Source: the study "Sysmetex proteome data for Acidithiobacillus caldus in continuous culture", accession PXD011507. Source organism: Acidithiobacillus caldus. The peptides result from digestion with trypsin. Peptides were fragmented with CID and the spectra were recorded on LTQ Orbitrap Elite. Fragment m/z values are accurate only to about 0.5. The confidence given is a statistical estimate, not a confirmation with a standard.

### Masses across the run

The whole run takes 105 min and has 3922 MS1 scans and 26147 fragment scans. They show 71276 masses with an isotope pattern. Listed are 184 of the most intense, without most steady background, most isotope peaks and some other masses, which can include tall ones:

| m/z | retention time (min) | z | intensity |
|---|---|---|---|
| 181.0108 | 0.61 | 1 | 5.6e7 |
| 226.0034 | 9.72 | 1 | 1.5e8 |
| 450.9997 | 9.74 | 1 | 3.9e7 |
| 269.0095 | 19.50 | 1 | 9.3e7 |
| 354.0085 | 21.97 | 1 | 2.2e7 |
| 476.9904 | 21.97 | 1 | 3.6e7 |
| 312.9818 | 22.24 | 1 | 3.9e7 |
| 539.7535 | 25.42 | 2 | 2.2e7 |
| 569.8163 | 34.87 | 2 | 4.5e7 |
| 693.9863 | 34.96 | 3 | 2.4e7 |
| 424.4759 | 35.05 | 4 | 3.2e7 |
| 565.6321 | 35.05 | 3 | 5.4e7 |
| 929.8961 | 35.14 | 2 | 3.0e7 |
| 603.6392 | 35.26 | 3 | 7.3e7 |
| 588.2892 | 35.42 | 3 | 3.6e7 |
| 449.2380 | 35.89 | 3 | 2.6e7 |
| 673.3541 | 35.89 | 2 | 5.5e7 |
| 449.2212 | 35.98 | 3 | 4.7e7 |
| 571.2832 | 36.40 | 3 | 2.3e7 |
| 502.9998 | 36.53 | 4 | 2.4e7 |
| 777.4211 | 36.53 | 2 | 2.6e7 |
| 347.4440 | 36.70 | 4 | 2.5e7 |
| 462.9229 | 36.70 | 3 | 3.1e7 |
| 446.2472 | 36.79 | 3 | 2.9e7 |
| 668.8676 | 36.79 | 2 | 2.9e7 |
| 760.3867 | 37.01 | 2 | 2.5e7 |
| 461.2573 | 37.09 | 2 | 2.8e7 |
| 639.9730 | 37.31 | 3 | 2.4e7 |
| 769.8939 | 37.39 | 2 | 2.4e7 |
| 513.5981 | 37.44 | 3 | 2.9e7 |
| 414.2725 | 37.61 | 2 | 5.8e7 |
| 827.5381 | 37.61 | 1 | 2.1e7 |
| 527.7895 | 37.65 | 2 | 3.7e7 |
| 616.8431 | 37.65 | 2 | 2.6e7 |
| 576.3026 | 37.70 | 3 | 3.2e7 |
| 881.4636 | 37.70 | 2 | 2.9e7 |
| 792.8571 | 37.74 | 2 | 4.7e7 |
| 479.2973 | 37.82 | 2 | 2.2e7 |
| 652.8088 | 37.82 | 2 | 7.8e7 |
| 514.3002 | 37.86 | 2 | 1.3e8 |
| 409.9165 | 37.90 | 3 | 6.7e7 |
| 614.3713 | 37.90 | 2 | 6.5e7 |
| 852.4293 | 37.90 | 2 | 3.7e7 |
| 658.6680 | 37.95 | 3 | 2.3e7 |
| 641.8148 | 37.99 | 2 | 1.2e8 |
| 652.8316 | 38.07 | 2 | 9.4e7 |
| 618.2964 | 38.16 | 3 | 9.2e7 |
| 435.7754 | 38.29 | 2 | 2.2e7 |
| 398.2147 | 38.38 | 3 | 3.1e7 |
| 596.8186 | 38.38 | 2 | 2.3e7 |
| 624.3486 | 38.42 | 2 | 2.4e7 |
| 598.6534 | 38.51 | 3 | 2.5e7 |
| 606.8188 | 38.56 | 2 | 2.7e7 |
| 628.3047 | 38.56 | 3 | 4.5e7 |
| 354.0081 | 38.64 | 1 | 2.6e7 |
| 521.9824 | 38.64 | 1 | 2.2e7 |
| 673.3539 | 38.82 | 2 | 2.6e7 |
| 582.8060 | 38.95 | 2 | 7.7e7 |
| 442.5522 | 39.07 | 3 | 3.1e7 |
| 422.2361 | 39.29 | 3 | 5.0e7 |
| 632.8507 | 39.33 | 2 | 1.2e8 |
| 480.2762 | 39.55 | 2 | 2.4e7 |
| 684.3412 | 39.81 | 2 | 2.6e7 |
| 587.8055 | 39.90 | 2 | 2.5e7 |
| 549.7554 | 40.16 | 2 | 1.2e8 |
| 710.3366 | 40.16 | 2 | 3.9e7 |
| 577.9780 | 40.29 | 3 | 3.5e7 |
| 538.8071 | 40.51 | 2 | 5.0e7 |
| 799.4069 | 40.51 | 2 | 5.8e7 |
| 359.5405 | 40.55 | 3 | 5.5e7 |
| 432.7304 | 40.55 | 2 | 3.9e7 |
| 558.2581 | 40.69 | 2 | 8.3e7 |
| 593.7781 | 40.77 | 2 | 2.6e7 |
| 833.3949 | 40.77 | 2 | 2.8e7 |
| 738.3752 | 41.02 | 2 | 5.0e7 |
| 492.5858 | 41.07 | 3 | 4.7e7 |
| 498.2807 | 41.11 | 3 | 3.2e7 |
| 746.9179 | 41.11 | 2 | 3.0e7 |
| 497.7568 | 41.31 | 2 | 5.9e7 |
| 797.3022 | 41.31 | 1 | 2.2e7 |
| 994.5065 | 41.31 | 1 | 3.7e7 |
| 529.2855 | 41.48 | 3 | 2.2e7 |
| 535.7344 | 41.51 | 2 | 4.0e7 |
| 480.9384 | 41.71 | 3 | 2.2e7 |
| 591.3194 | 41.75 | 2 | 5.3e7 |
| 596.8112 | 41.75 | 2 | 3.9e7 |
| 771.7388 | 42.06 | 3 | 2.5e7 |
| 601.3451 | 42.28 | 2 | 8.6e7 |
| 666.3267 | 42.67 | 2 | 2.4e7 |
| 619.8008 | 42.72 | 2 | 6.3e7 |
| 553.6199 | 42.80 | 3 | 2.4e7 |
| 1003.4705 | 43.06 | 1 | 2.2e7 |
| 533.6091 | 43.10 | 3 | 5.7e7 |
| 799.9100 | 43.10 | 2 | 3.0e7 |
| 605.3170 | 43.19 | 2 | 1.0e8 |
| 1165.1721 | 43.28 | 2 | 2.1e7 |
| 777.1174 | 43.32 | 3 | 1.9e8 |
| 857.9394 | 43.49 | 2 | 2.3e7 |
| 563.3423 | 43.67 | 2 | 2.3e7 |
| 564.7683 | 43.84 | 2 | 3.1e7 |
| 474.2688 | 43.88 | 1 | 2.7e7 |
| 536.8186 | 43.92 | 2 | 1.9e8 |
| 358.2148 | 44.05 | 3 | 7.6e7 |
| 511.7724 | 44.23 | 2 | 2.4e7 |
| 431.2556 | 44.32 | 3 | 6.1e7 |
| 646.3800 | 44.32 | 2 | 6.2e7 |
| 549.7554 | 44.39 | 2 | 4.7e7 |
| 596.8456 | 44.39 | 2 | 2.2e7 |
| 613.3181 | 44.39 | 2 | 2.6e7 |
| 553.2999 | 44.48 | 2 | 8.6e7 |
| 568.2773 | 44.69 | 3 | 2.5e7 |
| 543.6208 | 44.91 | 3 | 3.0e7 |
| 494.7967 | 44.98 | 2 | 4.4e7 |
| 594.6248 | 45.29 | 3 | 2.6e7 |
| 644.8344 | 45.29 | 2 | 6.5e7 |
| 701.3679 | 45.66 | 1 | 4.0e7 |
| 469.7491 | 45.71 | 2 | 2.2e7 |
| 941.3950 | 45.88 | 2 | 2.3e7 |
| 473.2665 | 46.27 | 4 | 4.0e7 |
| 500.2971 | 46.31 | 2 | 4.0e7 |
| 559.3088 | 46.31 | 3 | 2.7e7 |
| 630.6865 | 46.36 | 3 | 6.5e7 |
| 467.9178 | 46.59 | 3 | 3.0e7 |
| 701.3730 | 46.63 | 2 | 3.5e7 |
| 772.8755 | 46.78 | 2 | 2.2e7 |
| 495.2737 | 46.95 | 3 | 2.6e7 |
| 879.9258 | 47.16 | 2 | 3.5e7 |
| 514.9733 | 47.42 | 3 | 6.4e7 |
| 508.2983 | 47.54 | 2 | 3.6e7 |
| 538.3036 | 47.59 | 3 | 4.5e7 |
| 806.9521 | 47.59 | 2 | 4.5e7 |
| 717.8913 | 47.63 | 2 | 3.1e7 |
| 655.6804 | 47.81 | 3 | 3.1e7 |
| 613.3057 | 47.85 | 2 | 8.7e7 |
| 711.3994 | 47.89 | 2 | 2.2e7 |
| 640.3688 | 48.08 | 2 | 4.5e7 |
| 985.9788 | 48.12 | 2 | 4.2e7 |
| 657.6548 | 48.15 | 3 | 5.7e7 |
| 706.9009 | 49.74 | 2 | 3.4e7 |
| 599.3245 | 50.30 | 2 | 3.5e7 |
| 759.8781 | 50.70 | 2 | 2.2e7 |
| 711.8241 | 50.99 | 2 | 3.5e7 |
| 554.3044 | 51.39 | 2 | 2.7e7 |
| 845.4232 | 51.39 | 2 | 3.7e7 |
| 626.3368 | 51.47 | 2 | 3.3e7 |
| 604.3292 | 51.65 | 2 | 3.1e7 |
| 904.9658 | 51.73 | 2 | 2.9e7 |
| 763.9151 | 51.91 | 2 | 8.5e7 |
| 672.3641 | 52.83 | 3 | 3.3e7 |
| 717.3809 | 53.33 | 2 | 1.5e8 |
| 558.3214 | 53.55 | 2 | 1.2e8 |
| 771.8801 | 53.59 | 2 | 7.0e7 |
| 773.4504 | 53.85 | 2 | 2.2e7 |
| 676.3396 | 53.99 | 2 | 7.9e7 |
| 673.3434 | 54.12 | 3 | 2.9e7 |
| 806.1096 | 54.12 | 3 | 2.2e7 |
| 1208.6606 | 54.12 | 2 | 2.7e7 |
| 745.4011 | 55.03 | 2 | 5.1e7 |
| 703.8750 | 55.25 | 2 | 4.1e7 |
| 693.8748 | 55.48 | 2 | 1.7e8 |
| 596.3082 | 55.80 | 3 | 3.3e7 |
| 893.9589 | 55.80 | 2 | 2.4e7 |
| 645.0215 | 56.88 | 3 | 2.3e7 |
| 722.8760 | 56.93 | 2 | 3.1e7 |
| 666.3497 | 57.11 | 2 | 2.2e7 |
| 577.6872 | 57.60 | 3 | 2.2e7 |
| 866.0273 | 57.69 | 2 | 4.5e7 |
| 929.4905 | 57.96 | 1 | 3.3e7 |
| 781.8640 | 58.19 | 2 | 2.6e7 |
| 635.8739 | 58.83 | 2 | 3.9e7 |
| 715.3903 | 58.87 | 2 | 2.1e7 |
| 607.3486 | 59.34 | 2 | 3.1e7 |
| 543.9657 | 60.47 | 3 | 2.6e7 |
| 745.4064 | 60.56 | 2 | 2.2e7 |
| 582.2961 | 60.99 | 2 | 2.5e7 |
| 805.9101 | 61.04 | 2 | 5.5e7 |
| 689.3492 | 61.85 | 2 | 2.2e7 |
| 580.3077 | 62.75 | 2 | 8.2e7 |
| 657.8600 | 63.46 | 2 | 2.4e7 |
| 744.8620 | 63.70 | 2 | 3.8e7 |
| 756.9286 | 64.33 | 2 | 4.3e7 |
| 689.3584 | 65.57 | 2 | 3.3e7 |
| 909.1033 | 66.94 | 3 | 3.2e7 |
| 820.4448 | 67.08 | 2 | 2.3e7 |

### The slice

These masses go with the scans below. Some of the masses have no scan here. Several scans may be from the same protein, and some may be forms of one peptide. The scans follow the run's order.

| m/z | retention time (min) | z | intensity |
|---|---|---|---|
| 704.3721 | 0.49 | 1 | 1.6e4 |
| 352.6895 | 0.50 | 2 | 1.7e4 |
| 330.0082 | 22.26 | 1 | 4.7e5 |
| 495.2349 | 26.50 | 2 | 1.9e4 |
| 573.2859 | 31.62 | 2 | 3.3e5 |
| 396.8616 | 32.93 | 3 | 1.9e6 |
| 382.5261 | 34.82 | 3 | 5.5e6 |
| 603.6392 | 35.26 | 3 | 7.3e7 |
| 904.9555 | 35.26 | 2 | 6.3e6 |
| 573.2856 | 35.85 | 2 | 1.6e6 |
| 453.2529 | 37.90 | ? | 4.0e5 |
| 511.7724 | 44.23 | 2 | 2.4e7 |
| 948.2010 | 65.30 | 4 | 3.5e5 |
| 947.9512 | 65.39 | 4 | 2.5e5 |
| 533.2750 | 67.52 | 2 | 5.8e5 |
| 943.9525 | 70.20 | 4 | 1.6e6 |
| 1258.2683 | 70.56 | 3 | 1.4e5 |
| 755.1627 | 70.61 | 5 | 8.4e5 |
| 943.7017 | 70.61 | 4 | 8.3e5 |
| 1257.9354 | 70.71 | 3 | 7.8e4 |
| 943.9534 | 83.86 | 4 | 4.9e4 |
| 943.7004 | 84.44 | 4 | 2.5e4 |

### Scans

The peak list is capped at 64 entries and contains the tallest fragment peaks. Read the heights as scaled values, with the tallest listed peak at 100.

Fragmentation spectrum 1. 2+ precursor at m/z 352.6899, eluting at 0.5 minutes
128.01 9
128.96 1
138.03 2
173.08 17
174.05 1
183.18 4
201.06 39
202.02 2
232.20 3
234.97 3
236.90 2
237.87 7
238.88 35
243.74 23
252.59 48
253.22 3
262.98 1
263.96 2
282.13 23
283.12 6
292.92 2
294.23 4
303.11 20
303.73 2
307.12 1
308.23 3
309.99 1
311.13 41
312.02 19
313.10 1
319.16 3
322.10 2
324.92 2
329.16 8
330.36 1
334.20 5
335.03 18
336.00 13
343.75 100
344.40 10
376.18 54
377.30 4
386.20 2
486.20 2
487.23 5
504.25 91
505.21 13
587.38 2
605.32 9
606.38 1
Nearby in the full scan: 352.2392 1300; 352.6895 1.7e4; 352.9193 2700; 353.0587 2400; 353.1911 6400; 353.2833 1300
Annotation: y2 +GR (232.20); y3 +S (319.16); y4 +G (376.18); y5 +Q (504.25); y5(2+) (252.59); y6 +T (605.32); y6(2+) (303.11); b2 +VT (201.06); b3 +Q (329.16); b4 +G (386.20); y5-18 (486.20); y5-17 (487.23); y5-18(2+) (243.74); b2-18 (183.18); b3-18 (311.13); a2 (173.08); p-18(2+) (343.75); y4 M+1 (377.30); y5 M+1 (505.21); y6 M+1 (606.38)
ID: VTQGSGR
Reliability: 99%
Other candidates: none in contention

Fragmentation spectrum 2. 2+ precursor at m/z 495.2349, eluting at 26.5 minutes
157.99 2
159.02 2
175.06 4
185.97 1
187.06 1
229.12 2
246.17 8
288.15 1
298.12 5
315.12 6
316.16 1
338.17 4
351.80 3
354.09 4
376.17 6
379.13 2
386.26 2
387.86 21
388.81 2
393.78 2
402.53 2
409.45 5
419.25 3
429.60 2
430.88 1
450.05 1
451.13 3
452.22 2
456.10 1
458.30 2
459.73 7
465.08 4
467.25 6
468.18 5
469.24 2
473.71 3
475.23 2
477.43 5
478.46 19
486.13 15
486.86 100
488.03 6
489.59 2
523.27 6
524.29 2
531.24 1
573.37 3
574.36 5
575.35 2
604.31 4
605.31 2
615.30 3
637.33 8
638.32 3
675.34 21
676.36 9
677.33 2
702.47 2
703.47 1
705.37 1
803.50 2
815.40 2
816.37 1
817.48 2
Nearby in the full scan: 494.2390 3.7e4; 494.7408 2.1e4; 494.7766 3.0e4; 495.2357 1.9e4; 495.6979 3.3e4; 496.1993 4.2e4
Annotation: y1 +R (175.06); y3 +YE (467.25); y4 +H (604.31); y5 +A (675.34); y5(2+) (338.17); b2 +WQ (315.12); b4 +AH (523.27); b6 +YE (815.40); b2-17 (298.12); p-18(2+) (486.13); b4 M+1 (524.29); y4 M+1 (605.31); y5 M+1 (676.36); b6 M+1 (816.37)
ID: WQAHYER
Reliability: 99%
Other candidates: none in contention

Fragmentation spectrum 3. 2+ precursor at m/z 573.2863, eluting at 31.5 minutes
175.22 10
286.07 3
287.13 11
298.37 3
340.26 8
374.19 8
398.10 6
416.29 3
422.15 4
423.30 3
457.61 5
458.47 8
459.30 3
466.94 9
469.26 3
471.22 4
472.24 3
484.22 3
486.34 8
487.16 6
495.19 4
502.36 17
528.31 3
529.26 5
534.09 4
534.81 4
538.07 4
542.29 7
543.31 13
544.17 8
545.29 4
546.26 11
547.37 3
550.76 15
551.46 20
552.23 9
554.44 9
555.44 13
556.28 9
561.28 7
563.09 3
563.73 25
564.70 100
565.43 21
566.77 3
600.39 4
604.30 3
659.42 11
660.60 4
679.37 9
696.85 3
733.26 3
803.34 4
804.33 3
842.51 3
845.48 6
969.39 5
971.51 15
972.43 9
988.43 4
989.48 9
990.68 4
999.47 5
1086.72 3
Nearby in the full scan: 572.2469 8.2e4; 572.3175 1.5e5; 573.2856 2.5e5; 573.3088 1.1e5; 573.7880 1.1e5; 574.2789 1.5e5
Compared with scan 2, the neutral mass is about 156.10 Da heavier. Shared peaks include scan 2's y1 and y4. Moved by the same mass: scan 2's b2 to 471.22 (b3 here), b4 to 679.37 (b5 here), b6 to 971.51 (b7 here).
Annotation: y1 +R (175.22); y4 +HYE (604.30); y6 +QA (803.34); y7 +W (989.48); b3 +RWQ (471.22); b4 +A (542.29); b5 +H (679.37); b6 +Y (842.51); b7 +E (971.51); y2-17 (287.13); b7(2+) or y7-18(2+) (486.34); p-18(2+) (564.70)
ID: RWQAHYER
Reliability: 99%
Other candidates: none in contention

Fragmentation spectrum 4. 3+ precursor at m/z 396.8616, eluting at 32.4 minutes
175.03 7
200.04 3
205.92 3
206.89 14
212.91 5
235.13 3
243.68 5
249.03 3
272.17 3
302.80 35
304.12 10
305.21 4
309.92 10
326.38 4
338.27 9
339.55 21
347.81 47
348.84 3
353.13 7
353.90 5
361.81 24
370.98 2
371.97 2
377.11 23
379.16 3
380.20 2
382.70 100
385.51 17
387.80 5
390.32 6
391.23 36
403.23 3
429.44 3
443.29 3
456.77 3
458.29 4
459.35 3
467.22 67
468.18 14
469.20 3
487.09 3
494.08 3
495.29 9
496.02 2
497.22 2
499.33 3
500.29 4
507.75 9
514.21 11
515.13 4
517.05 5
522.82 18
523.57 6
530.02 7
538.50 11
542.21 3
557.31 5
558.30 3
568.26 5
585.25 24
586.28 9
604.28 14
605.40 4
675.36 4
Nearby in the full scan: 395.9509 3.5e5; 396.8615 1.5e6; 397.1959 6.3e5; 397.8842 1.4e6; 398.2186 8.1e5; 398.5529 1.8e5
Relative to scan 3, the neutral mass is about 43.00 Da heavier. Recurring here: that scan's y1 and y4. Moved by the same mass: scan 3's b3 to 514.21, b4 to 585.25.
Annotation: y1 +R (175.03); y2 +E (304.12); y3 +Y (467.22); y4 +H (604.28); y4(2+) (302.80); y5 +A (675.36); y5(2+) (338.27); y7(2+) +WQ (495.29); b1 +[Carbamyl]-R (200.04); b3 +WQ (514.21); b4 +A (585.25); b5(2+) +H (361.81); b7(2+) +YE (507.75); b3-17 (497.22); y3 M+1 (468.18); b3 M+1 (515.13); b4 M+1 (586.28); y4 M+1 (605.40)
ID: [Carbamyl]-RWQAHYER
Reliability: 85%
Other candidates: none in contention

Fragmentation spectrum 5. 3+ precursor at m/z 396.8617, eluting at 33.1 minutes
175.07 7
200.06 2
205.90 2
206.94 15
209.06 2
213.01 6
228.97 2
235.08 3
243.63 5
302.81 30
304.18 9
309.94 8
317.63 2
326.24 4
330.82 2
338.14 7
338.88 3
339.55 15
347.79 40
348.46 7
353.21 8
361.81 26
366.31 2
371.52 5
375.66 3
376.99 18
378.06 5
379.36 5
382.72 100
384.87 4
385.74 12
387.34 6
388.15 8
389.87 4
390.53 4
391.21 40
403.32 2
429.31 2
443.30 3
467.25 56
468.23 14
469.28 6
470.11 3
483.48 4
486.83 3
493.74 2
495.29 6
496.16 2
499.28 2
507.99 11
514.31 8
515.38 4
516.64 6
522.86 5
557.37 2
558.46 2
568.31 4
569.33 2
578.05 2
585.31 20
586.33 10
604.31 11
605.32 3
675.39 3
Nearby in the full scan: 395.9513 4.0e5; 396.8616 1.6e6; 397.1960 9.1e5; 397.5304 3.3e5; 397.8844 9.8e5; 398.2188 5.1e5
The same precursor as scan 4. The peaks in common include scan 4's b7(2+), y1, y2, y3, y4, y4(2+), y5 and y7(2+).
Annotation: y1 +R (175.07); y2 +E (304.18); y3 +Y (467.25); y4 +H (604.31); y4(2+) (302.81); y5 +A (675.39); y7(2+) +WQ (495.29); b1 +[Carbamyl]-R (200.06); b3 +WQ (514.31); b4 +A (585.31); b5(2+) +H (361.81); b7(2+) +YE (507.99); p-18(3+) (391.21); y3 M+1 (468.23); b4 M+1 (586.33); y4 M+1 (605.32)
ID: [Carbamyl]-RWQAHYER
Reliability: 80%
Other candidates: none in contention

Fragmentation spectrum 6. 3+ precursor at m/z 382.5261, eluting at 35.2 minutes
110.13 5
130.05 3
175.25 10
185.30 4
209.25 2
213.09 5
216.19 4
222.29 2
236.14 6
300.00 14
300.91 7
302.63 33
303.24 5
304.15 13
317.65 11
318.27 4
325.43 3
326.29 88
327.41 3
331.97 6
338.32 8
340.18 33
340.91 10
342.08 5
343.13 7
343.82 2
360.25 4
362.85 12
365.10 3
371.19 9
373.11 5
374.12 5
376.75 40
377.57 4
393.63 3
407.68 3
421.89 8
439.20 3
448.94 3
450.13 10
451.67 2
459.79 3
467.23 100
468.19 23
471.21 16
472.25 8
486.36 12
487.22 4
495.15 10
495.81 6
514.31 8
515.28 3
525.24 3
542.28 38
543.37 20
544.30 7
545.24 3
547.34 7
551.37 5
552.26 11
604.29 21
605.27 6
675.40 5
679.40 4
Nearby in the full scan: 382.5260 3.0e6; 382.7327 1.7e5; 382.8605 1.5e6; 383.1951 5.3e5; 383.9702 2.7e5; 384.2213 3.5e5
Same neutral mass as scan 3, at another charge, but 4 min later. The peaks in common include that scan's b3, b4, b5, y1 and y4.
Annotation: y1 +R (175.25); y2 +E (304.15); y3 +Y (467.23); y4 +H (604.29); y4(2+) (302.63); y5 +A (675.40); y5(2+) (338.32); y7(2+) +WQ (495.15); b2 +RW (343.13); b3 +Q (471.21); b4 +A (542.28); b5 +H (679.40); b5(2+) (340.18); b6(2+) +Y (421.89); y3-17 (450.13); b7(2+) or y7-18(2+) (486.36); p-18(3+) (376.75); imm H (110.13); y3 M+1 (468.19); y4 M+1 (605.27)
ID: RWQAHYER
Reliability: 99%
Other candidates: none in contention

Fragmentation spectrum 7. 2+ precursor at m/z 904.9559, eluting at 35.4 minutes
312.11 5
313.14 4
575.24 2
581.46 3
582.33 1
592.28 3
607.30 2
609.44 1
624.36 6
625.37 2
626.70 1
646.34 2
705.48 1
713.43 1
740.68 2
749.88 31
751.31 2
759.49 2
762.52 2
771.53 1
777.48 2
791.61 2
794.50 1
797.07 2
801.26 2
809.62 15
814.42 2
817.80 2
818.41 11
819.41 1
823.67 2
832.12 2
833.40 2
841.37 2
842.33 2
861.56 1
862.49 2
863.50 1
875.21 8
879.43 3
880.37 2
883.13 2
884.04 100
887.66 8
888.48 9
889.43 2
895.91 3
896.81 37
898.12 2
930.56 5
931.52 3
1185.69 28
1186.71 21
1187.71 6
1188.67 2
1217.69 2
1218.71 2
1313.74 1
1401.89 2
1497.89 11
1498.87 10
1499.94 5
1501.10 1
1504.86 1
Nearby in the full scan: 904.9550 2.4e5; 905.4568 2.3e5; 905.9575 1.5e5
Annotation: y6 (592.28); y7 +I (705.48); y9 +AG (833.40); y10 +P (930.56); y13 +PSA (1185.69); y16 +PSK (1497.89); y16(2+) (749.88); y17(2+) +H (818.41); b2 +[Carbamyl]-MH (312.11); b5 +PSK (624.36); b8 +PSA (879.43); b12 (1217.69); y6-17 (575.24); p-18(2+) (895.91); p-17(2+) (896.81); b5 M+1 (625.37); y10 M+1 (931.52); y13 M+1 (1186.71); b12 M+1 (1218.71); y16 M+1 (1498.87)
ID: [Carbamyl]-MHPSKPSAPAGISAESAK
Reliability: 85%
Other candidates: none in contention

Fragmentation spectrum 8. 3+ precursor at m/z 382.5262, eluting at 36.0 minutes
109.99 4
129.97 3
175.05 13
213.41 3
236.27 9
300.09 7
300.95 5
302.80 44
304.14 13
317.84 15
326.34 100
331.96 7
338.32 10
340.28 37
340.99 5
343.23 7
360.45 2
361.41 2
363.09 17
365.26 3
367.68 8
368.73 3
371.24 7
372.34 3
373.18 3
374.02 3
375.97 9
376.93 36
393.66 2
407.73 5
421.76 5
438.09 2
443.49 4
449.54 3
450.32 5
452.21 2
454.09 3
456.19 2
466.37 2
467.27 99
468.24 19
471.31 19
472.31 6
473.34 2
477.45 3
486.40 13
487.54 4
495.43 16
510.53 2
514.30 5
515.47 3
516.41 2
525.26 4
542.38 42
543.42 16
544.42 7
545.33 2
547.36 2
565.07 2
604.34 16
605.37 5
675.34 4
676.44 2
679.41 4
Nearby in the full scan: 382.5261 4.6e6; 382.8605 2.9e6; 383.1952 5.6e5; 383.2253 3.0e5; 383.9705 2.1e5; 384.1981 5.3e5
Same precursor as scan 6. The peaks in common include that scan's y1, y2, y3, y4, y4(2+), y5, y5(2+) and y7(2+).
Annotation: y1 +R (175.05); y2 +E (304.14); y3 +Y (467.27); y4 +H (604.34); y4(2+) (302.80); y5 +A (675.34); y5(2+) (338.32); y7(2+) +WQ (495.43); b2 +RW (343.23); b3 +Q (471.31); b3(2+) (236.27); b4 +A (542.38); b5 +H (679.41); b5(2+) (340.28); b6(2+) +Y (421.76); b7(2+) or y7-18(2+) (486.40); p-18(3+) (376.93); y3 M+1 (468.24); b3 M+1 (472.31); b4 M+1 (543.42); y4 M+1 (605.37); y5 M+1 (676.44)
ID: RWQAHYER
Reliability: 99%
Other candidates: none in contention

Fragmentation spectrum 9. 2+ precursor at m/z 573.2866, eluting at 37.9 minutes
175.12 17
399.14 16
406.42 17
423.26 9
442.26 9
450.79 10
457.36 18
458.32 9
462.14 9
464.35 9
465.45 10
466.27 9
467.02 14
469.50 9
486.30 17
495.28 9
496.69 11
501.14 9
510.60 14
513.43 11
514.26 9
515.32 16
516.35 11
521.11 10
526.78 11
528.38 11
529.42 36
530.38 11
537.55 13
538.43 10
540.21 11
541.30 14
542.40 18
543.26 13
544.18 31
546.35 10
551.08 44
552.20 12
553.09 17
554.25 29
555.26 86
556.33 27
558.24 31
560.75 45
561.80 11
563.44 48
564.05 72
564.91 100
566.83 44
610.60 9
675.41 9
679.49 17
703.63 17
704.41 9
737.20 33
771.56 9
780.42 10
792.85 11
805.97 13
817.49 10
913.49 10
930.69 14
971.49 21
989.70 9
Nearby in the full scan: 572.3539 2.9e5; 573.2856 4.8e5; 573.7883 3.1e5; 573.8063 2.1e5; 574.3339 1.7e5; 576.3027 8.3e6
Same precursor as scan 3, but 6 min later. The peaks in common include that scan's b4, b5, b7, y1 and y7.
Annotation: y1 +R (175.12); y5 (675.41); y7 +WQ (989.70); y7(2+) (495.28); b4 (542.40); b5 +H (679.49); b7 +YE (971.49); p-18(2+) (564.05)
ID: RWQAHYER
Reliability: 85%
Other candidates: none in contention

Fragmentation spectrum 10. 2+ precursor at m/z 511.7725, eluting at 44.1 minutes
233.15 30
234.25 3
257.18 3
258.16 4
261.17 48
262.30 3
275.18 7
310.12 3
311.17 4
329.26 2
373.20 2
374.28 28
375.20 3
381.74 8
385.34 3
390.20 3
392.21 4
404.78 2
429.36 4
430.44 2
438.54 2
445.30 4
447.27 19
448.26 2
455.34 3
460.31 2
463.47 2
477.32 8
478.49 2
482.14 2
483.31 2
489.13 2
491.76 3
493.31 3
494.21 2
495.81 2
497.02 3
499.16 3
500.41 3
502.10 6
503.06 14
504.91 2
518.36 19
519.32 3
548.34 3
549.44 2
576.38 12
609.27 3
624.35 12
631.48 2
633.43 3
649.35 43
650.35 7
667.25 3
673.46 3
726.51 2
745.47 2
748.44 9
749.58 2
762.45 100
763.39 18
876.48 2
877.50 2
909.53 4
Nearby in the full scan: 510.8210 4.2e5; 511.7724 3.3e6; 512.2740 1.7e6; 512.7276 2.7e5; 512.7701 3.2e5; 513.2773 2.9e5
Annotation: y2 +QK (275.18); y3 +D (390.20); y4 +G (447.27); y5 +A (518.36); y6 +M (649.35); y7 +L (762.45); y8 +F (909.53); b2 +LF (261.17); b3 +L (374.28); b5 +MA (576.38); b6 +G (633.43); b7 +D (748.44); b8 +Q (876.48); y2-18 (257.18); y2-17 (258.16); y4-18 (429.36); y7-17 (745.47); a2 (233.15); a4 (477.32); a5 (548.34); p-18(2+) (503.06); b3 M+1 (375.20); y4 M+1 (448.26); y5 M+1 (519.32); y6 M+1 (650.35); b7 M+1 (749.58); y7 M+1 (763.39)
ID: LFLMAGDQK
Reliability: 99%
Other candidates: none in contention

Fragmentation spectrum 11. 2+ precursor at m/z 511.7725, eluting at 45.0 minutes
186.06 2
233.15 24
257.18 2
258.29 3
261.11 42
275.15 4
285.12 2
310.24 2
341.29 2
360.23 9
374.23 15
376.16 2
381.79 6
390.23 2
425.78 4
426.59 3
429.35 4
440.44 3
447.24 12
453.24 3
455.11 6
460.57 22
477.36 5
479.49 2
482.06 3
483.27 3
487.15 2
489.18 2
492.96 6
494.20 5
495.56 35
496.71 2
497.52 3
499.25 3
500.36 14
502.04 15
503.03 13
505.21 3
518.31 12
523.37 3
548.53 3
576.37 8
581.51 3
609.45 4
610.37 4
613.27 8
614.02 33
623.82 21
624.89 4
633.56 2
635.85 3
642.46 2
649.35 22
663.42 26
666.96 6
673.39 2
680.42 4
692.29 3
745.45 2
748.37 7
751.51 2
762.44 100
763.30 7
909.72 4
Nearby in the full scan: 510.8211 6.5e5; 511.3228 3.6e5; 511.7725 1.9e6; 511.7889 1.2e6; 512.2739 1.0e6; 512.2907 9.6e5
The same precursor as scan 10. The peaks in common include that scan's b5, b7, y2, y3, y4, y5, y6 and y7.
Annotation: y2 +QK (275.15); y3 +D (390.23); y4 +G (447.24); y5 +A (518.31); y6 +M (649.35); y7 +L (762.44); b2 +LF (261.11); b3 +L (374.23); b5 +MA (576.37); b7 +GD (748.37); y2-18 (257.18); y5-18 (500.36); y7-17 (745.45); a2 (233.15); a4 (477.36); y7 M+1 (763.30)
ID: LFLMAGDQK
Reliability: 99%
Other candidates: none in contention

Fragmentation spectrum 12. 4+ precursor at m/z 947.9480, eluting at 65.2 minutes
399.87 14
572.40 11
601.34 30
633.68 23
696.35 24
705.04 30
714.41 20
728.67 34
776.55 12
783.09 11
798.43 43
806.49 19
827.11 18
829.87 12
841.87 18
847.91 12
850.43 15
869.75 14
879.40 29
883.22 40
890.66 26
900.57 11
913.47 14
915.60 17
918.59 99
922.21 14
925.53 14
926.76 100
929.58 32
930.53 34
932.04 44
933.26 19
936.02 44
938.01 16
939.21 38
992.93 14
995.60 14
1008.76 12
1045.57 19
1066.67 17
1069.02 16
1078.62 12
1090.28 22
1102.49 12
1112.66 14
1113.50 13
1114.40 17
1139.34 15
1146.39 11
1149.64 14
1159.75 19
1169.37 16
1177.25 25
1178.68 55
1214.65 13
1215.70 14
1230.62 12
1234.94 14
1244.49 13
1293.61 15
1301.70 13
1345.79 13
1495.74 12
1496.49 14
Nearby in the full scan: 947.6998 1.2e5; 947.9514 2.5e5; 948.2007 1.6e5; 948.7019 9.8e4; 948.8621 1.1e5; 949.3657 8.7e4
Annotation: y4 (572.40); y6 +PE (798.43); y6(2+) (399.87); y7 +D (913.47); y10 +DDA (1214.65); y11 +S (1301.70); y16(2+) (850.43); y21(2+) (1146.39); y23(3+) +HL (847.91); y29(3+) (1066.67); y30(3+) +A (1090.28); y31(3+) +M[Oxidation] (1139.34); b18(2+) (1045.57); b21(2+) +GGN (1159.75); b23(2+) +VA (1244.49); b25(2+) +SD (1345.79); b26(3+) +D (936.02); b28(2+) +AD (1496.49); b11-18 (1230.62); b20(2+) or b10-17 (1102.49)
ID: LFLM[Oxidation]AGDQKVEHLN[Deamidated]DDFVGGNVASDDADPEHLFR
Reliability: 50%
Other candidates: LFLM[Oxidation]AGDQKVEHLNDDFVGGN[Deamidated]VASDDADPEHLFR, probability 15%; LFLM[Oxidation]AGDQ[Deamidated]KVEHLNDDFVGGNVASDDADPEHLFR, probability 10%

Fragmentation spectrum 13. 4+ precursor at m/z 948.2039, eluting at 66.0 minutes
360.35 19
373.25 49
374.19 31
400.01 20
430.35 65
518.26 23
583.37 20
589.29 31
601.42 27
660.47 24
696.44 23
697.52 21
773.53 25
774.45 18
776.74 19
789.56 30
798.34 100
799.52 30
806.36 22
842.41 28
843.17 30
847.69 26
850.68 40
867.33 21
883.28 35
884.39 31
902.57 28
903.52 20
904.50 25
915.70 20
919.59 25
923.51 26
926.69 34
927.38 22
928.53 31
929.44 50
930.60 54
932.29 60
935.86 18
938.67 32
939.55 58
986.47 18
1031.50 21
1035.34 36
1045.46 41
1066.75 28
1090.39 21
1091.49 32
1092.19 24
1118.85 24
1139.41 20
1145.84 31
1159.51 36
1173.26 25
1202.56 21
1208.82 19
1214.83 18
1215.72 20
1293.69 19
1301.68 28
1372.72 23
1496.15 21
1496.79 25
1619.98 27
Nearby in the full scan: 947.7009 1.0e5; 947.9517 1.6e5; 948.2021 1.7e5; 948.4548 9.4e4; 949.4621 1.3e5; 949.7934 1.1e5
Annotation: y6 (798.34); y6(2+) (400.01); y11 (1301.68); y12 +A (1372.72); y19(2+) (1031.50); y21(2+) +ND (1145.84); y22(2+) +L (1202.56); y23(3+) +H (847.69); y29(3+) (1066.75); y30(3+) +A (1090.39); y31(3+) +M[Oxidation] (1139.41); b18(2+) (1045.46); b21(2+) +GGN[Deamidated] (1159.51); b21(3+) (773.53); b26(3+) (935.86); b28(2+) +AD (1496.15); b31(3+) +PEH (1118.85); b17-18(2+) (986.47); y6 M+1 (799.52)
ID: LFLM[Oxidation]AGDQKVEHLNDDFVGGN[Deamidated]VASDDADPEHLFR with an M+1 precursor
Reliability: 45%
Other candidates: LFLM[Oxidation]AGDQKVEHLN[Deamidated]DDFVGGNVASDDADPEHLFR with an M+1 precursor, probability 30%; LFLM[Oxidation]AGDQKVEHLNDDFVGGNVASDDADPEHLFR with an M+2 precursor, probability 10%

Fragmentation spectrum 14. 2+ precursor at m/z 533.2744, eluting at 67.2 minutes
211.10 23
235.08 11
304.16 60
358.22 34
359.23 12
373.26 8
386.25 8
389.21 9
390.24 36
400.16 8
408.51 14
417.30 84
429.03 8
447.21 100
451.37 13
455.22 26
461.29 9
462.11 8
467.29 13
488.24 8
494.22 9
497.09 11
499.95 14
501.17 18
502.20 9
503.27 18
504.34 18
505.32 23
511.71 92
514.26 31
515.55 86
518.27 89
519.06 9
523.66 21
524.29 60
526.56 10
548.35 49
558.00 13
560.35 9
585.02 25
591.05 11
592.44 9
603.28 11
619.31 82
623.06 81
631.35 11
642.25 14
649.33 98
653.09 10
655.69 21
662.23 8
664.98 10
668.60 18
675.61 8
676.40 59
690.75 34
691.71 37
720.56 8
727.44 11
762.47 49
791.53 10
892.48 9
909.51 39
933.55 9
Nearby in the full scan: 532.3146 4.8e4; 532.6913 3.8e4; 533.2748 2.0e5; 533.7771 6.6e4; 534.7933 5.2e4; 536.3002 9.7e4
Compared with scan 10, this peptide measures about 43.00 Da heavier. Recurring here: that scan's y3, y4, y5, y6, y7 and y8. Shifted by that mass: scan 10's b2 to 304.16, b3 to 417.30, b5 to 619.31, b6 to 676.40, b7 to 791.53.
Annotation: y3 +DQK (390.24); y4 +G (447.21); y5 +A (518.27); y6 +M (649.33); y7 +L (762.47); y8 +F (909.51); b2 +[Carbamyl]-LF (304.16); b3 +L (417.30); b4 +M (548.35); b5 +A (619.31); b6 +G (676.40); b7 +D (791.53); y3-17 (373.26); y6-18 (631.35); y8-17 (892.48); a3 (389.21); p-18(2+) (524.29)
ID: [Carbamyl]-LFLMAGDQK
Reliability: 90%
Other candidates: none in contention

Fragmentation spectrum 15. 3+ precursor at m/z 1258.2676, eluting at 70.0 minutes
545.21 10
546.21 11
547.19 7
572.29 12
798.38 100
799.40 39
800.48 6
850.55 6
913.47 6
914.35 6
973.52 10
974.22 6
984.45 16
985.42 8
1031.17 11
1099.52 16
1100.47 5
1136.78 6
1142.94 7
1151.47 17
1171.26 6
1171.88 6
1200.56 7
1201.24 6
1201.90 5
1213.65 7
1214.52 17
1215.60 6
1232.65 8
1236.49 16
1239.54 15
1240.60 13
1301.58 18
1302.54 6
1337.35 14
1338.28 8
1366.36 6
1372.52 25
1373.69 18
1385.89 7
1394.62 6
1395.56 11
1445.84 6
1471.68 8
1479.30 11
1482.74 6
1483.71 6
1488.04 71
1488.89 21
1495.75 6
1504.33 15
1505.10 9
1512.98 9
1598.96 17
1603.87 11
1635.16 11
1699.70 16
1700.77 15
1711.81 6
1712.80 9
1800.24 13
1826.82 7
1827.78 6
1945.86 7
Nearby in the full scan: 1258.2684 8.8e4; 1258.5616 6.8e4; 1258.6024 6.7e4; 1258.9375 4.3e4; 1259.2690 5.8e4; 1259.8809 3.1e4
Annotation: y4 (572.29); y6 +PE (798.38); y7 +D (913.47); y8 +A (984.45); y9 +D (1099.52); y10 +D (1214.52); y11 +S (1301.58); y12 +A (1372.52); y13 +V (1471.68); y16 +GGN (1699.70); y16(2+) (850.55); y18 +FV (1945.86); y18(2+) (973.52); y19(2+) +D (1031.17); y22(2+) +LND (1201.90); y27(2+) (1512.98); y29(2+) +GD (1598.96); y32(3+) +LMA (1171.26); b11 (1232.65); b13 +HL (1482.74); b15 +ND (1711.81); b16 +D (1826.82); b21(2+) (1151.47); b22(2+) +V (1200.56); b23(2+) +A (1236.49); b25(2+) +SD (1337.35); b26(2+) +D (1394.62); b28(2+) +AD (1488.04); y6 M+1 (799.40); y8 M+1 (985.42); y9 M+1 (1100.47); y11 M+1 (1302.54); y12 M+1 (1373.69); b13 M+1 (1483.71); y16 M+1 (1700.77); b16 M+1 (1827.78)
ID: LFLMAGDQKVEHLNDDFVGGNVASDDADPEHLFR with an M+1 precursor
Reliability: 65%
Other candidates: LFLMAGDQKVEHLN[Deamidated]DDFVGGNVASDDADPEHLFR, probability 25%

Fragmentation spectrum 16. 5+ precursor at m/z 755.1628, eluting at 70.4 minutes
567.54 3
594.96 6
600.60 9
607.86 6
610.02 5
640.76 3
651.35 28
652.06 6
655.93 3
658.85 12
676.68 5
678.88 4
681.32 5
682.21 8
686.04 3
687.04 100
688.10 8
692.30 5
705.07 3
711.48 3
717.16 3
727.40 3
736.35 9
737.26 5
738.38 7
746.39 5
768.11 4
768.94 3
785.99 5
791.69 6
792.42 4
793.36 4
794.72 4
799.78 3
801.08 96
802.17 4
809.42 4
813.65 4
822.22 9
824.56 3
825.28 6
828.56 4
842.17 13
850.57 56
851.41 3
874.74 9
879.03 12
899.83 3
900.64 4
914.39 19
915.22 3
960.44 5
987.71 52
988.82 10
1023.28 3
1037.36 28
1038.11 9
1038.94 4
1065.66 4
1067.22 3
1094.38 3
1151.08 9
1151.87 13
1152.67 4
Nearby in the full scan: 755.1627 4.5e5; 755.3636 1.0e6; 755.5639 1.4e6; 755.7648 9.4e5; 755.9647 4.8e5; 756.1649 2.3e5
Annotation: y11(2+) (651.35); y12(2+) +A (687.04); y13(2+) +V (736.35); y15(2+) +GN (822.22); y16(2+) +G (850.57); y17(3+) +V (600.60); b16(2+) (914.39); b17(2+) +F (987.71); b17(3+) (658.85); b18(2+) +V (1037.36); b22(3+) (801.08); b21(2+) or b32(3+) (1151.08)
ID: LFLMAGDQKVEHLNDDFVGGNVASDDADPEHLFR
Reliability: 90%
Other candidates: none in contention

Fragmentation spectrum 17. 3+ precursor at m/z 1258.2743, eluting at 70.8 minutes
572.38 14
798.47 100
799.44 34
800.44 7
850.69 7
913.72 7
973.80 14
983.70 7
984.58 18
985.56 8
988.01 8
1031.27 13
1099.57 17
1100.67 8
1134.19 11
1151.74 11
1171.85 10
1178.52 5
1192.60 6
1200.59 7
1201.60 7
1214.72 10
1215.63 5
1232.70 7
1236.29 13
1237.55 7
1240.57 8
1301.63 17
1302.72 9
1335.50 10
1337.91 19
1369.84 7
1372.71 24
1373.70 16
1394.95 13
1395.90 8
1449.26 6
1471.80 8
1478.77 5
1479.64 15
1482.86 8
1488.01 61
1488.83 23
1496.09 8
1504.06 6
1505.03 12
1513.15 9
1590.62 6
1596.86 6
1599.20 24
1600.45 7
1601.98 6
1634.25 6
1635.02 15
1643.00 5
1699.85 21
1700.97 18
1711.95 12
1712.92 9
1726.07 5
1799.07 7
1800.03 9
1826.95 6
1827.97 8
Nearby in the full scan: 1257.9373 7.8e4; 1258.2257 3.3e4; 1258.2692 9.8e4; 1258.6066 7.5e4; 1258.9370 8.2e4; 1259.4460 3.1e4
Annotation: y4 (572.38); y6 +PE (798.47); y8 +AD (984.58); y9 +D (1099.57); y11 +SD (1301.63); y12 +A (1372.71); y13 +V (1471.80); y16 +GGN (1699.85); y16(2+) (850.69); y18(2+) +FV (973.80); y19(2+) +D (1031.27); y24(2+) (1335.50); y26(2+) +KV (1449.26); y27(2+) +Q (1513.15); y29(2+) +GD (1599.20); y30(2+) +A (1635.02); y31(3+) +M (1134.19); y32(3+) +L (1171.85); b11 (1232.70); b12 +H (1369.84); b13 +L (1482.86); b16 +N[Deamidated]DD (1827.97); b17(2+) +F (988.01); b21(2+) (1151.74); b25(2+) (1337.91); b28(2+) +DAD (1488.01); b33(2+) (1800.03); b11-18 or y10 (1214.72); y6 M+1 (799.44); y8 M+1 (985.56); y9 M+1 (1100.67); y11 M+1 (1302.72); y12 M+1 (1373.70); y16 M+1 (1700.97)
ID: LFLMAGDQKVEHLN[Deamidated]DDFVGGNVASDDADPEHLFR
Reliability: 50%
Other candidates: LFLMAGDQKVEHLNDDFVGGN[Deamidated]VASDDADPEHLFR, probability 35%; LFLMAGDQKVEHLNDDFVGGNVASDDADPEHLFR with an M+1 precursor, probability 5%

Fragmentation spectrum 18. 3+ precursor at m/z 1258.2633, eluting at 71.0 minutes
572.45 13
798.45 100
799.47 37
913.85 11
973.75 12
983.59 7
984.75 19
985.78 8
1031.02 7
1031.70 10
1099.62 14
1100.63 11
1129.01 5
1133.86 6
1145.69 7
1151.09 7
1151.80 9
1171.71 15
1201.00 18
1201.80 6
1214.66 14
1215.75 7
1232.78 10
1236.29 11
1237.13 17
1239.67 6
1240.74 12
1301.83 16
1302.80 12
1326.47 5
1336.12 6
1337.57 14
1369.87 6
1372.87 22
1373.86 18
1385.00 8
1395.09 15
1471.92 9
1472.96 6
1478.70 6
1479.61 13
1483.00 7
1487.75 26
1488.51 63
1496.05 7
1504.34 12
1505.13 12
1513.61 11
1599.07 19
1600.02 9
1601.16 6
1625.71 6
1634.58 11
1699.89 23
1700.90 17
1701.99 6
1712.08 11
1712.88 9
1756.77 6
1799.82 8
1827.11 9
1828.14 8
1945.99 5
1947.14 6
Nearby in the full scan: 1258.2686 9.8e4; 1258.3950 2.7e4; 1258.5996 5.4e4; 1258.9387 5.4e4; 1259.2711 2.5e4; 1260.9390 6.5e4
Annotation: y4 (572.45); y6 +PE (798.45); y8 +AD (984.75); y9 +D (1099.62); y10 +D (1214.66); y11 +S (1301.83); y12 +A (1372.87); y13 +V (1471.92); y16 +GGN (1699.89); y18 +FV (1945.99); y18(2+) (973.75); y19(2+) +D (1031.02); y27(2+) (1513.61); y32(2+) (1756.77); y32(3+) (1171.71); b11 (1232.78); b12 +H (1369.87); b13 +L (1483.00); b21(2+) (1151.80); b25(2+) (1337.57); b26(2+) +D (1395.09); b28(2+) +AD (1488.51); b33(2+) (1799.82); y27-18(2+) (1504.34); y6 M+1 (799.47); y8 M+1 (985.78); y9 M+1 (1100.63); y11 M+1 (1302.80); y12 M+1 (1373.86); y13 M+1 (1472.96); y16 M+1 (1700.90); y18 M+1 (1947.14)
ID: LFLMAGDQKVEHLN[Deamidated]DDFVGGNVASDDADPEHLFR
Reliability: 60%
Other candidates: LFLMAGDQKVEHLNDDFVGGN[Deamidated]VASDDADPEHLFR, probability 20%; LFLMAGDQ[Deamidated]KVEHLNDDFVGGNVASDDADPEHLFR, probability 10%

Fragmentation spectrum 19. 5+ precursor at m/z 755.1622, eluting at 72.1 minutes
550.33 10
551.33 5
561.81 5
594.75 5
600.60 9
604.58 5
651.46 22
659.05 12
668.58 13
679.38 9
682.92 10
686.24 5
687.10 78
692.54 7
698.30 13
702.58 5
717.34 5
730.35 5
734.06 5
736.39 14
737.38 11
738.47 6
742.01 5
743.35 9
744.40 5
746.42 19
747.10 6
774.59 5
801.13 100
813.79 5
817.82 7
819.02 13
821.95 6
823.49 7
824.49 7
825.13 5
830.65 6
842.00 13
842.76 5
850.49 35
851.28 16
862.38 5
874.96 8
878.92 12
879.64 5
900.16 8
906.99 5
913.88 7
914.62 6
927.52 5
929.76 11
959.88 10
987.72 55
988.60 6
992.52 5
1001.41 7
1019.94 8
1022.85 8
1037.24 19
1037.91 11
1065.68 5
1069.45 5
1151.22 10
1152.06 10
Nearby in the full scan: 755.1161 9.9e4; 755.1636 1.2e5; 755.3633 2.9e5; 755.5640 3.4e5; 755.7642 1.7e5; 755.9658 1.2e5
Same precursor as scan 16, but 2 min later. Recurring here: scan 16's b17(2+), b18(2+), b22(3+), y11(2+), y12(2+), y13(2+), y16(2+) and y17(3+).
Annotation: y9(2+) (550.33); y11(2+) +SD (651.46); y12(2+) +A (687.10); y13(2+) +V (736.39); y16(2+) +GGN (850.49); y17(2+) +V (900.16); y17(3+) (600.60); b17(2+) (987.72); b18(2+) +V (1037.24); b19(2+) +G (1065.68); b21(2+) +GN (1151.22); b22(3+) +V (801.13); b7-18 (730.35)
ID: LFLMAGDQKVEHLNDDFVGGNVASDDADPEHLFR
Reliability: 90%
Other candidates: none in contention

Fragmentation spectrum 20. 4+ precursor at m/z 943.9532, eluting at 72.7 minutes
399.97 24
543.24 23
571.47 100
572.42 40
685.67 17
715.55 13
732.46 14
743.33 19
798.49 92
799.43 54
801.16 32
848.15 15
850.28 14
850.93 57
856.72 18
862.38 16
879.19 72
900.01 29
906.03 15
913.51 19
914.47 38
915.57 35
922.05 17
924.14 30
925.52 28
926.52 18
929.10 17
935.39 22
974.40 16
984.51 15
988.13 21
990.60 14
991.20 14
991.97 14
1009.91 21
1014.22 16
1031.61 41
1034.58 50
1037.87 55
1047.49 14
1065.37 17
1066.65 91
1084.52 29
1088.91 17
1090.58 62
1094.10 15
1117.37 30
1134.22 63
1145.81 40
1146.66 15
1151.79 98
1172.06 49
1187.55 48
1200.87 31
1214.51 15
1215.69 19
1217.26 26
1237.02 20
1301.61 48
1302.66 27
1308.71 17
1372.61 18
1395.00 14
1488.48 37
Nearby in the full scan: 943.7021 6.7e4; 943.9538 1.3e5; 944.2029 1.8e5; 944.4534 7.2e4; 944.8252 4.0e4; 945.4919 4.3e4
Annotation: y6 (798.49); y6(2+) (399.97); y7 +D (913.51); y8 +A (984.51); y10 +DD (1214.51); y11 +S (1301.61); y12 +A (1372.61); y17(2+) (900.01); y20(2+) +DDF (1088.91); y21(2+) +N[Deamidated] (1145.81); y25(3+) (924.14); y30(3+) (1090.58); y31(3+) +M (1134.22); b12(2+) (685.67); b16(2+) (914.47); b17(2+) +F (988.13); b18(2+) +V (1037.87); b21(2+) +GGN (1151.79); b22(3+) +V (801.16); b23(2+) +A (1237.02); b26(2+) +SDD (1395.00); b28(2+) +AD (1488.48); b11-17 (1215.69); y6 M+1 (799.43); y11 M+1 (1302.66)
ID: LFLMAGDQKVEHLN[Deamidated]DDFVGGNVASDDADPEHLFR
Reliability: 45%
Other candidates: LFLMAGDQ[Deamidated]KVEHLNDDFVGGNVASDDADPEHLFR, probability 25%; LFLMAGDQKVEHLNDDFVGGN[Deamidated]VASDDADPEHLFR, probability 5%

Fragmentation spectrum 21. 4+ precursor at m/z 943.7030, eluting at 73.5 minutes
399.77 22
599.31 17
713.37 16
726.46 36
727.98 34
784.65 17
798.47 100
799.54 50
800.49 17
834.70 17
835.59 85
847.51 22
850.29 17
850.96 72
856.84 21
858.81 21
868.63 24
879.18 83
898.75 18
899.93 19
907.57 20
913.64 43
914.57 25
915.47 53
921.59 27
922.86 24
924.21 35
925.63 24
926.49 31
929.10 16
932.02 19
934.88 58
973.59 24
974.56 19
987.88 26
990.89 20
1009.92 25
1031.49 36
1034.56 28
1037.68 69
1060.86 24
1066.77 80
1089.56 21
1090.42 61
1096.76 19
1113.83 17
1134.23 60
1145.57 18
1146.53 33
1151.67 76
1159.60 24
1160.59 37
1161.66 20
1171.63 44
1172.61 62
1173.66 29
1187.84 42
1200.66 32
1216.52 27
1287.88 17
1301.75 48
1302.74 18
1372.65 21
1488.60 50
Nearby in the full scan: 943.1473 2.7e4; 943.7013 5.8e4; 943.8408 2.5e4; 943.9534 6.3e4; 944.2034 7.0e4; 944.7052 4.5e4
Annotation: y6 (798.47); y6(2+) (399.77); y7 +D (913.64); y11 (1301.75); y12 +A (1372.65); y17(2+) (899.93); y18(2+) +F (973.59); y20(3+) +DD (726.46); y21(2+) +N (1145.57); y32(3+) (1171.63); b15(2+) (856.84); b17(2+) +DF (987.88); b22(2+) (1200.66); y6 M+1 (799.54); y7 M+1 (914.57); y11 M+1 (1302.74)
ID: LFLMAGDQKVEHLNDDFVGGNVASDDADPEHLFR
Reliability: 90%
Other candidates: none in contention

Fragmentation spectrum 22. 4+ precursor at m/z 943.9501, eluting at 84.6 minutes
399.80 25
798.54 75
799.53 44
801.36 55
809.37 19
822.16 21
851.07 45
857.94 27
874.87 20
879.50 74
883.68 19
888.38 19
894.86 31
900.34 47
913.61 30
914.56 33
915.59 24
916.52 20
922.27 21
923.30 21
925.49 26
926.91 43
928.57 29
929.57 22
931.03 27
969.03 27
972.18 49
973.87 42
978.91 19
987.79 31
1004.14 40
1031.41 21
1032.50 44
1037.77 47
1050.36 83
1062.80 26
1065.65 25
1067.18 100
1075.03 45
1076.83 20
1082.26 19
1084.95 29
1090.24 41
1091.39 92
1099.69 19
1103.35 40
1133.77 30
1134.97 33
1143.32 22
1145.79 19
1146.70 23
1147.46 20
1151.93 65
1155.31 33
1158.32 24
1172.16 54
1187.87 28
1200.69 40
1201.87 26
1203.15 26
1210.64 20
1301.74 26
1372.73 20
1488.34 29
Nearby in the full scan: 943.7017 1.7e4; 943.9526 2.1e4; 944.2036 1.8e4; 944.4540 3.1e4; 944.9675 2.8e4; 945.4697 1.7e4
Compared with scan 21, the neutral mass is about 0.99 Da heavier. The peaks in common include scan 21's b17(2+), y6(2+), y17(2+), y18(2+) and y21(2+).
Annotation: y6(2+) (399.80); y15(2+) (822.16); y17(2+) +VG (900.34); y18(2+) +F (973.87); y19(2+) +D (1031.41); y21(2+) +ND (1145.79); y30(3+) (1090.24); y31(3+) +M (1133.77); b9 (1004.14); b10 +V (1103.35); b17(2+) (987.79); b19(2+) +VG (1065.65); b21(2+) +GN[Deamidated] (1151.93); b28(2+) (1488.34); y9-17 (1082.26); b20-18(2+) (1084.95); y6 or b14(2+) (798.54); b22(2+) or b33(3+) (1200.69)
ID: LFLMAGDQKVEHLNDDFVGGN[Deamidated]VASDDADPEHLFR
Reliability: 70%
Other candidates: LFLMAGDQKVEHLN[Deamidated]DDFVGGNVASDDADPEHLFR, probability 10%

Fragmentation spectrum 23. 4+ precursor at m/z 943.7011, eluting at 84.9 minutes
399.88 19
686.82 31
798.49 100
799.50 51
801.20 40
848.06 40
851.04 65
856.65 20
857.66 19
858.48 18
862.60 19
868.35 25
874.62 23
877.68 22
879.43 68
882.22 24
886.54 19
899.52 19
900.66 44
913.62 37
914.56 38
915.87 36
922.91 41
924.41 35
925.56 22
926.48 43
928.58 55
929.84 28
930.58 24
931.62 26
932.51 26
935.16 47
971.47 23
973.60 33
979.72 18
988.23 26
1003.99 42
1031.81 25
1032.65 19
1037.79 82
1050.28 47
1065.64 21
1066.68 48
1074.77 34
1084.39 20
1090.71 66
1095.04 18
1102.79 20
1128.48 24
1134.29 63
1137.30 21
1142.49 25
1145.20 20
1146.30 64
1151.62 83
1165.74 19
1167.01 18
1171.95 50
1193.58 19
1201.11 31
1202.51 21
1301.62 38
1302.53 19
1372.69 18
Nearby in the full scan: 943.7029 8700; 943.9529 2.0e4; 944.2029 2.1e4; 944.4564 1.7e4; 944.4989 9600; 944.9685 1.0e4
The same precursor as scan 21, but 11 min later. Recurring here: that scan's b15(2+), y6, y6(2+), y7, y11, y12 and y18(2+).
Annotation: y6 (798.49); y6(2+) (399.88); y7 +D (913.62); y11 (1301.62); y12 +A (1372.69); y18(2+) (973.60); y22(2+) (1202.51); b15(2+) (856.65); b19(2+) (1065.64); y6 M+1 (799.50); y11 M+1 (1302.53)
ID: LFLMAGDQKVEHLNDDFVGGNVASDDADPEHLFR
Reliability: 90%
Other candidates: none in contention

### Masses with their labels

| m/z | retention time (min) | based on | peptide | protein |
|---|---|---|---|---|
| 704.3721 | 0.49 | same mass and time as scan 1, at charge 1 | VTQGSGR | fructose-bisphosphate aldolase (A0A1E7YSF6) |
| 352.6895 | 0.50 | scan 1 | VTQGSGR | fructose-bisphosphate aldolase (A0A1E7YSF6) |
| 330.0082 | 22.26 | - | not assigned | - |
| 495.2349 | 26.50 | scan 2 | WQAHYER | fructose-bisphosphate aldolase (A0A1E7YSF6) |
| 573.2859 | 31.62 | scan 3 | RWQAHYER | fructose-bisphosphate aldolase (A0A1E7YSF6) |
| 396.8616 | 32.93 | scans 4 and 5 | [Carbamyl]-RWQAHYER | fructose-bisphosphate aldolase (A0A1E7YSF6) |
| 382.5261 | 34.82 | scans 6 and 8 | RWQAHYER | fructose-bisphosphate aldolase (A0A1E7YSF6) |
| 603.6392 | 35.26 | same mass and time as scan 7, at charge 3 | [Carbamyl]-MHPSKPSAPAGISAESAK | fructose-bisphosphate aldolase (A0A1E7YSF6) |
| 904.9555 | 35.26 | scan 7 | [Carbamyl]-MHPSKPSAPAGISAESAK | fructose-bisphosphate aldolase (A0A1E7YSF6) |
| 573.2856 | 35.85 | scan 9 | RWQAHYER | fructose-bisphosphate aldolase (A0A1E7YSF6) |
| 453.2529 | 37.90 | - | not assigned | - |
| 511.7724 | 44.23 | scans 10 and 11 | LFLMAGDQK | fructose-bisphosphate aldolase (A0A1E7YSF6) |
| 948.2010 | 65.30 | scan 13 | LFLM[Oxidation]AGDQKVEHLNDDFVGGN[Deamidated]VASDDADPEHLFR with an M+1 precursor (uncertain) | fructose-bisphosphate aldolase (A0A1E7YSF6) |
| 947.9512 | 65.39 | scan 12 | LFLM[Oxidation]AGDQKVEHLN[Deamidated]DDFVGGNVASDDADPEHLFR (uncertain) | fructose-bisphosphate aldolase (A0A1E7YSF6), if the peptide is right |
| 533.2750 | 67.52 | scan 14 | [Carbamyl]-LFLMAGDQK | fructose-bisphosphate aldolase (A0A1E7YSF6) |
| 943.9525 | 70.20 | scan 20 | LFLMAGDQKVEHLN[Deamidated]DDFVGGNVASDDADPEHLFR (only a guess) | fructose-bisphosphate aldolase (A0A1E7YSF6), if the peptide is right |
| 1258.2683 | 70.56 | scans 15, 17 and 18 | LFLMAGDQKVEHLNDDFVGGNVASDDADPEHLFR with an M+1 precursor (uncertain) | fructose-bisphosphate aldolase (A0A1E7YSF6) |
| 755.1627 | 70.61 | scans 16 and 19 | LFLMAGDQKVEHLNDDFVGGNVASDDADPEHLFR | fructose-bisphosphate aldolase (A0A1E7YSF6) |
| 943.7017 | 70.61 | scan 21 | LFLMAGDQKVEHLNDDFVGGNVASDDADPEHLFR | fructose-bisphosphate aldolase (A0A1E7YSF6) |
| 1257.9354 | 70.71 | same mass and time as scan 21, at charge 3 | LFLMAGDQKVEHLNDDFVGGNVASDDADPEHLFR | fructose-bisphosphate aldolase (A0A1E7YSF6) |
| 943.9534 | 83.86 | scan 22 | LFLMAGDQKVEHLNDDFVGGN[Deamidated]VASDDADPEHLFR (uncertain) | fructose-bisphosphate aldolase (A0A1E7YSF6), if the peptide is right |
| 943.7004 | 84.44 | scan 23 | LFLMAGDQKVEHLNDDFVGGNVASDDADPEHLFR | fructose-bisphosphate aldolase (A0A1E7YSF6) |

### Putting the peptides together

- Scans 1, 2, 3, 4, 6, 7, 8, 9, 10, 11, 13, 14, 15, 16, 17, 18, 19, 21 and 23: 6 peptides of fructose-bisphosphate aldolase (BAE30_14300, A0A1E7YSF6). These scans cover residues 1-67 of its 307 residues. Scans 5, 12, 20 and 22 may belong here too.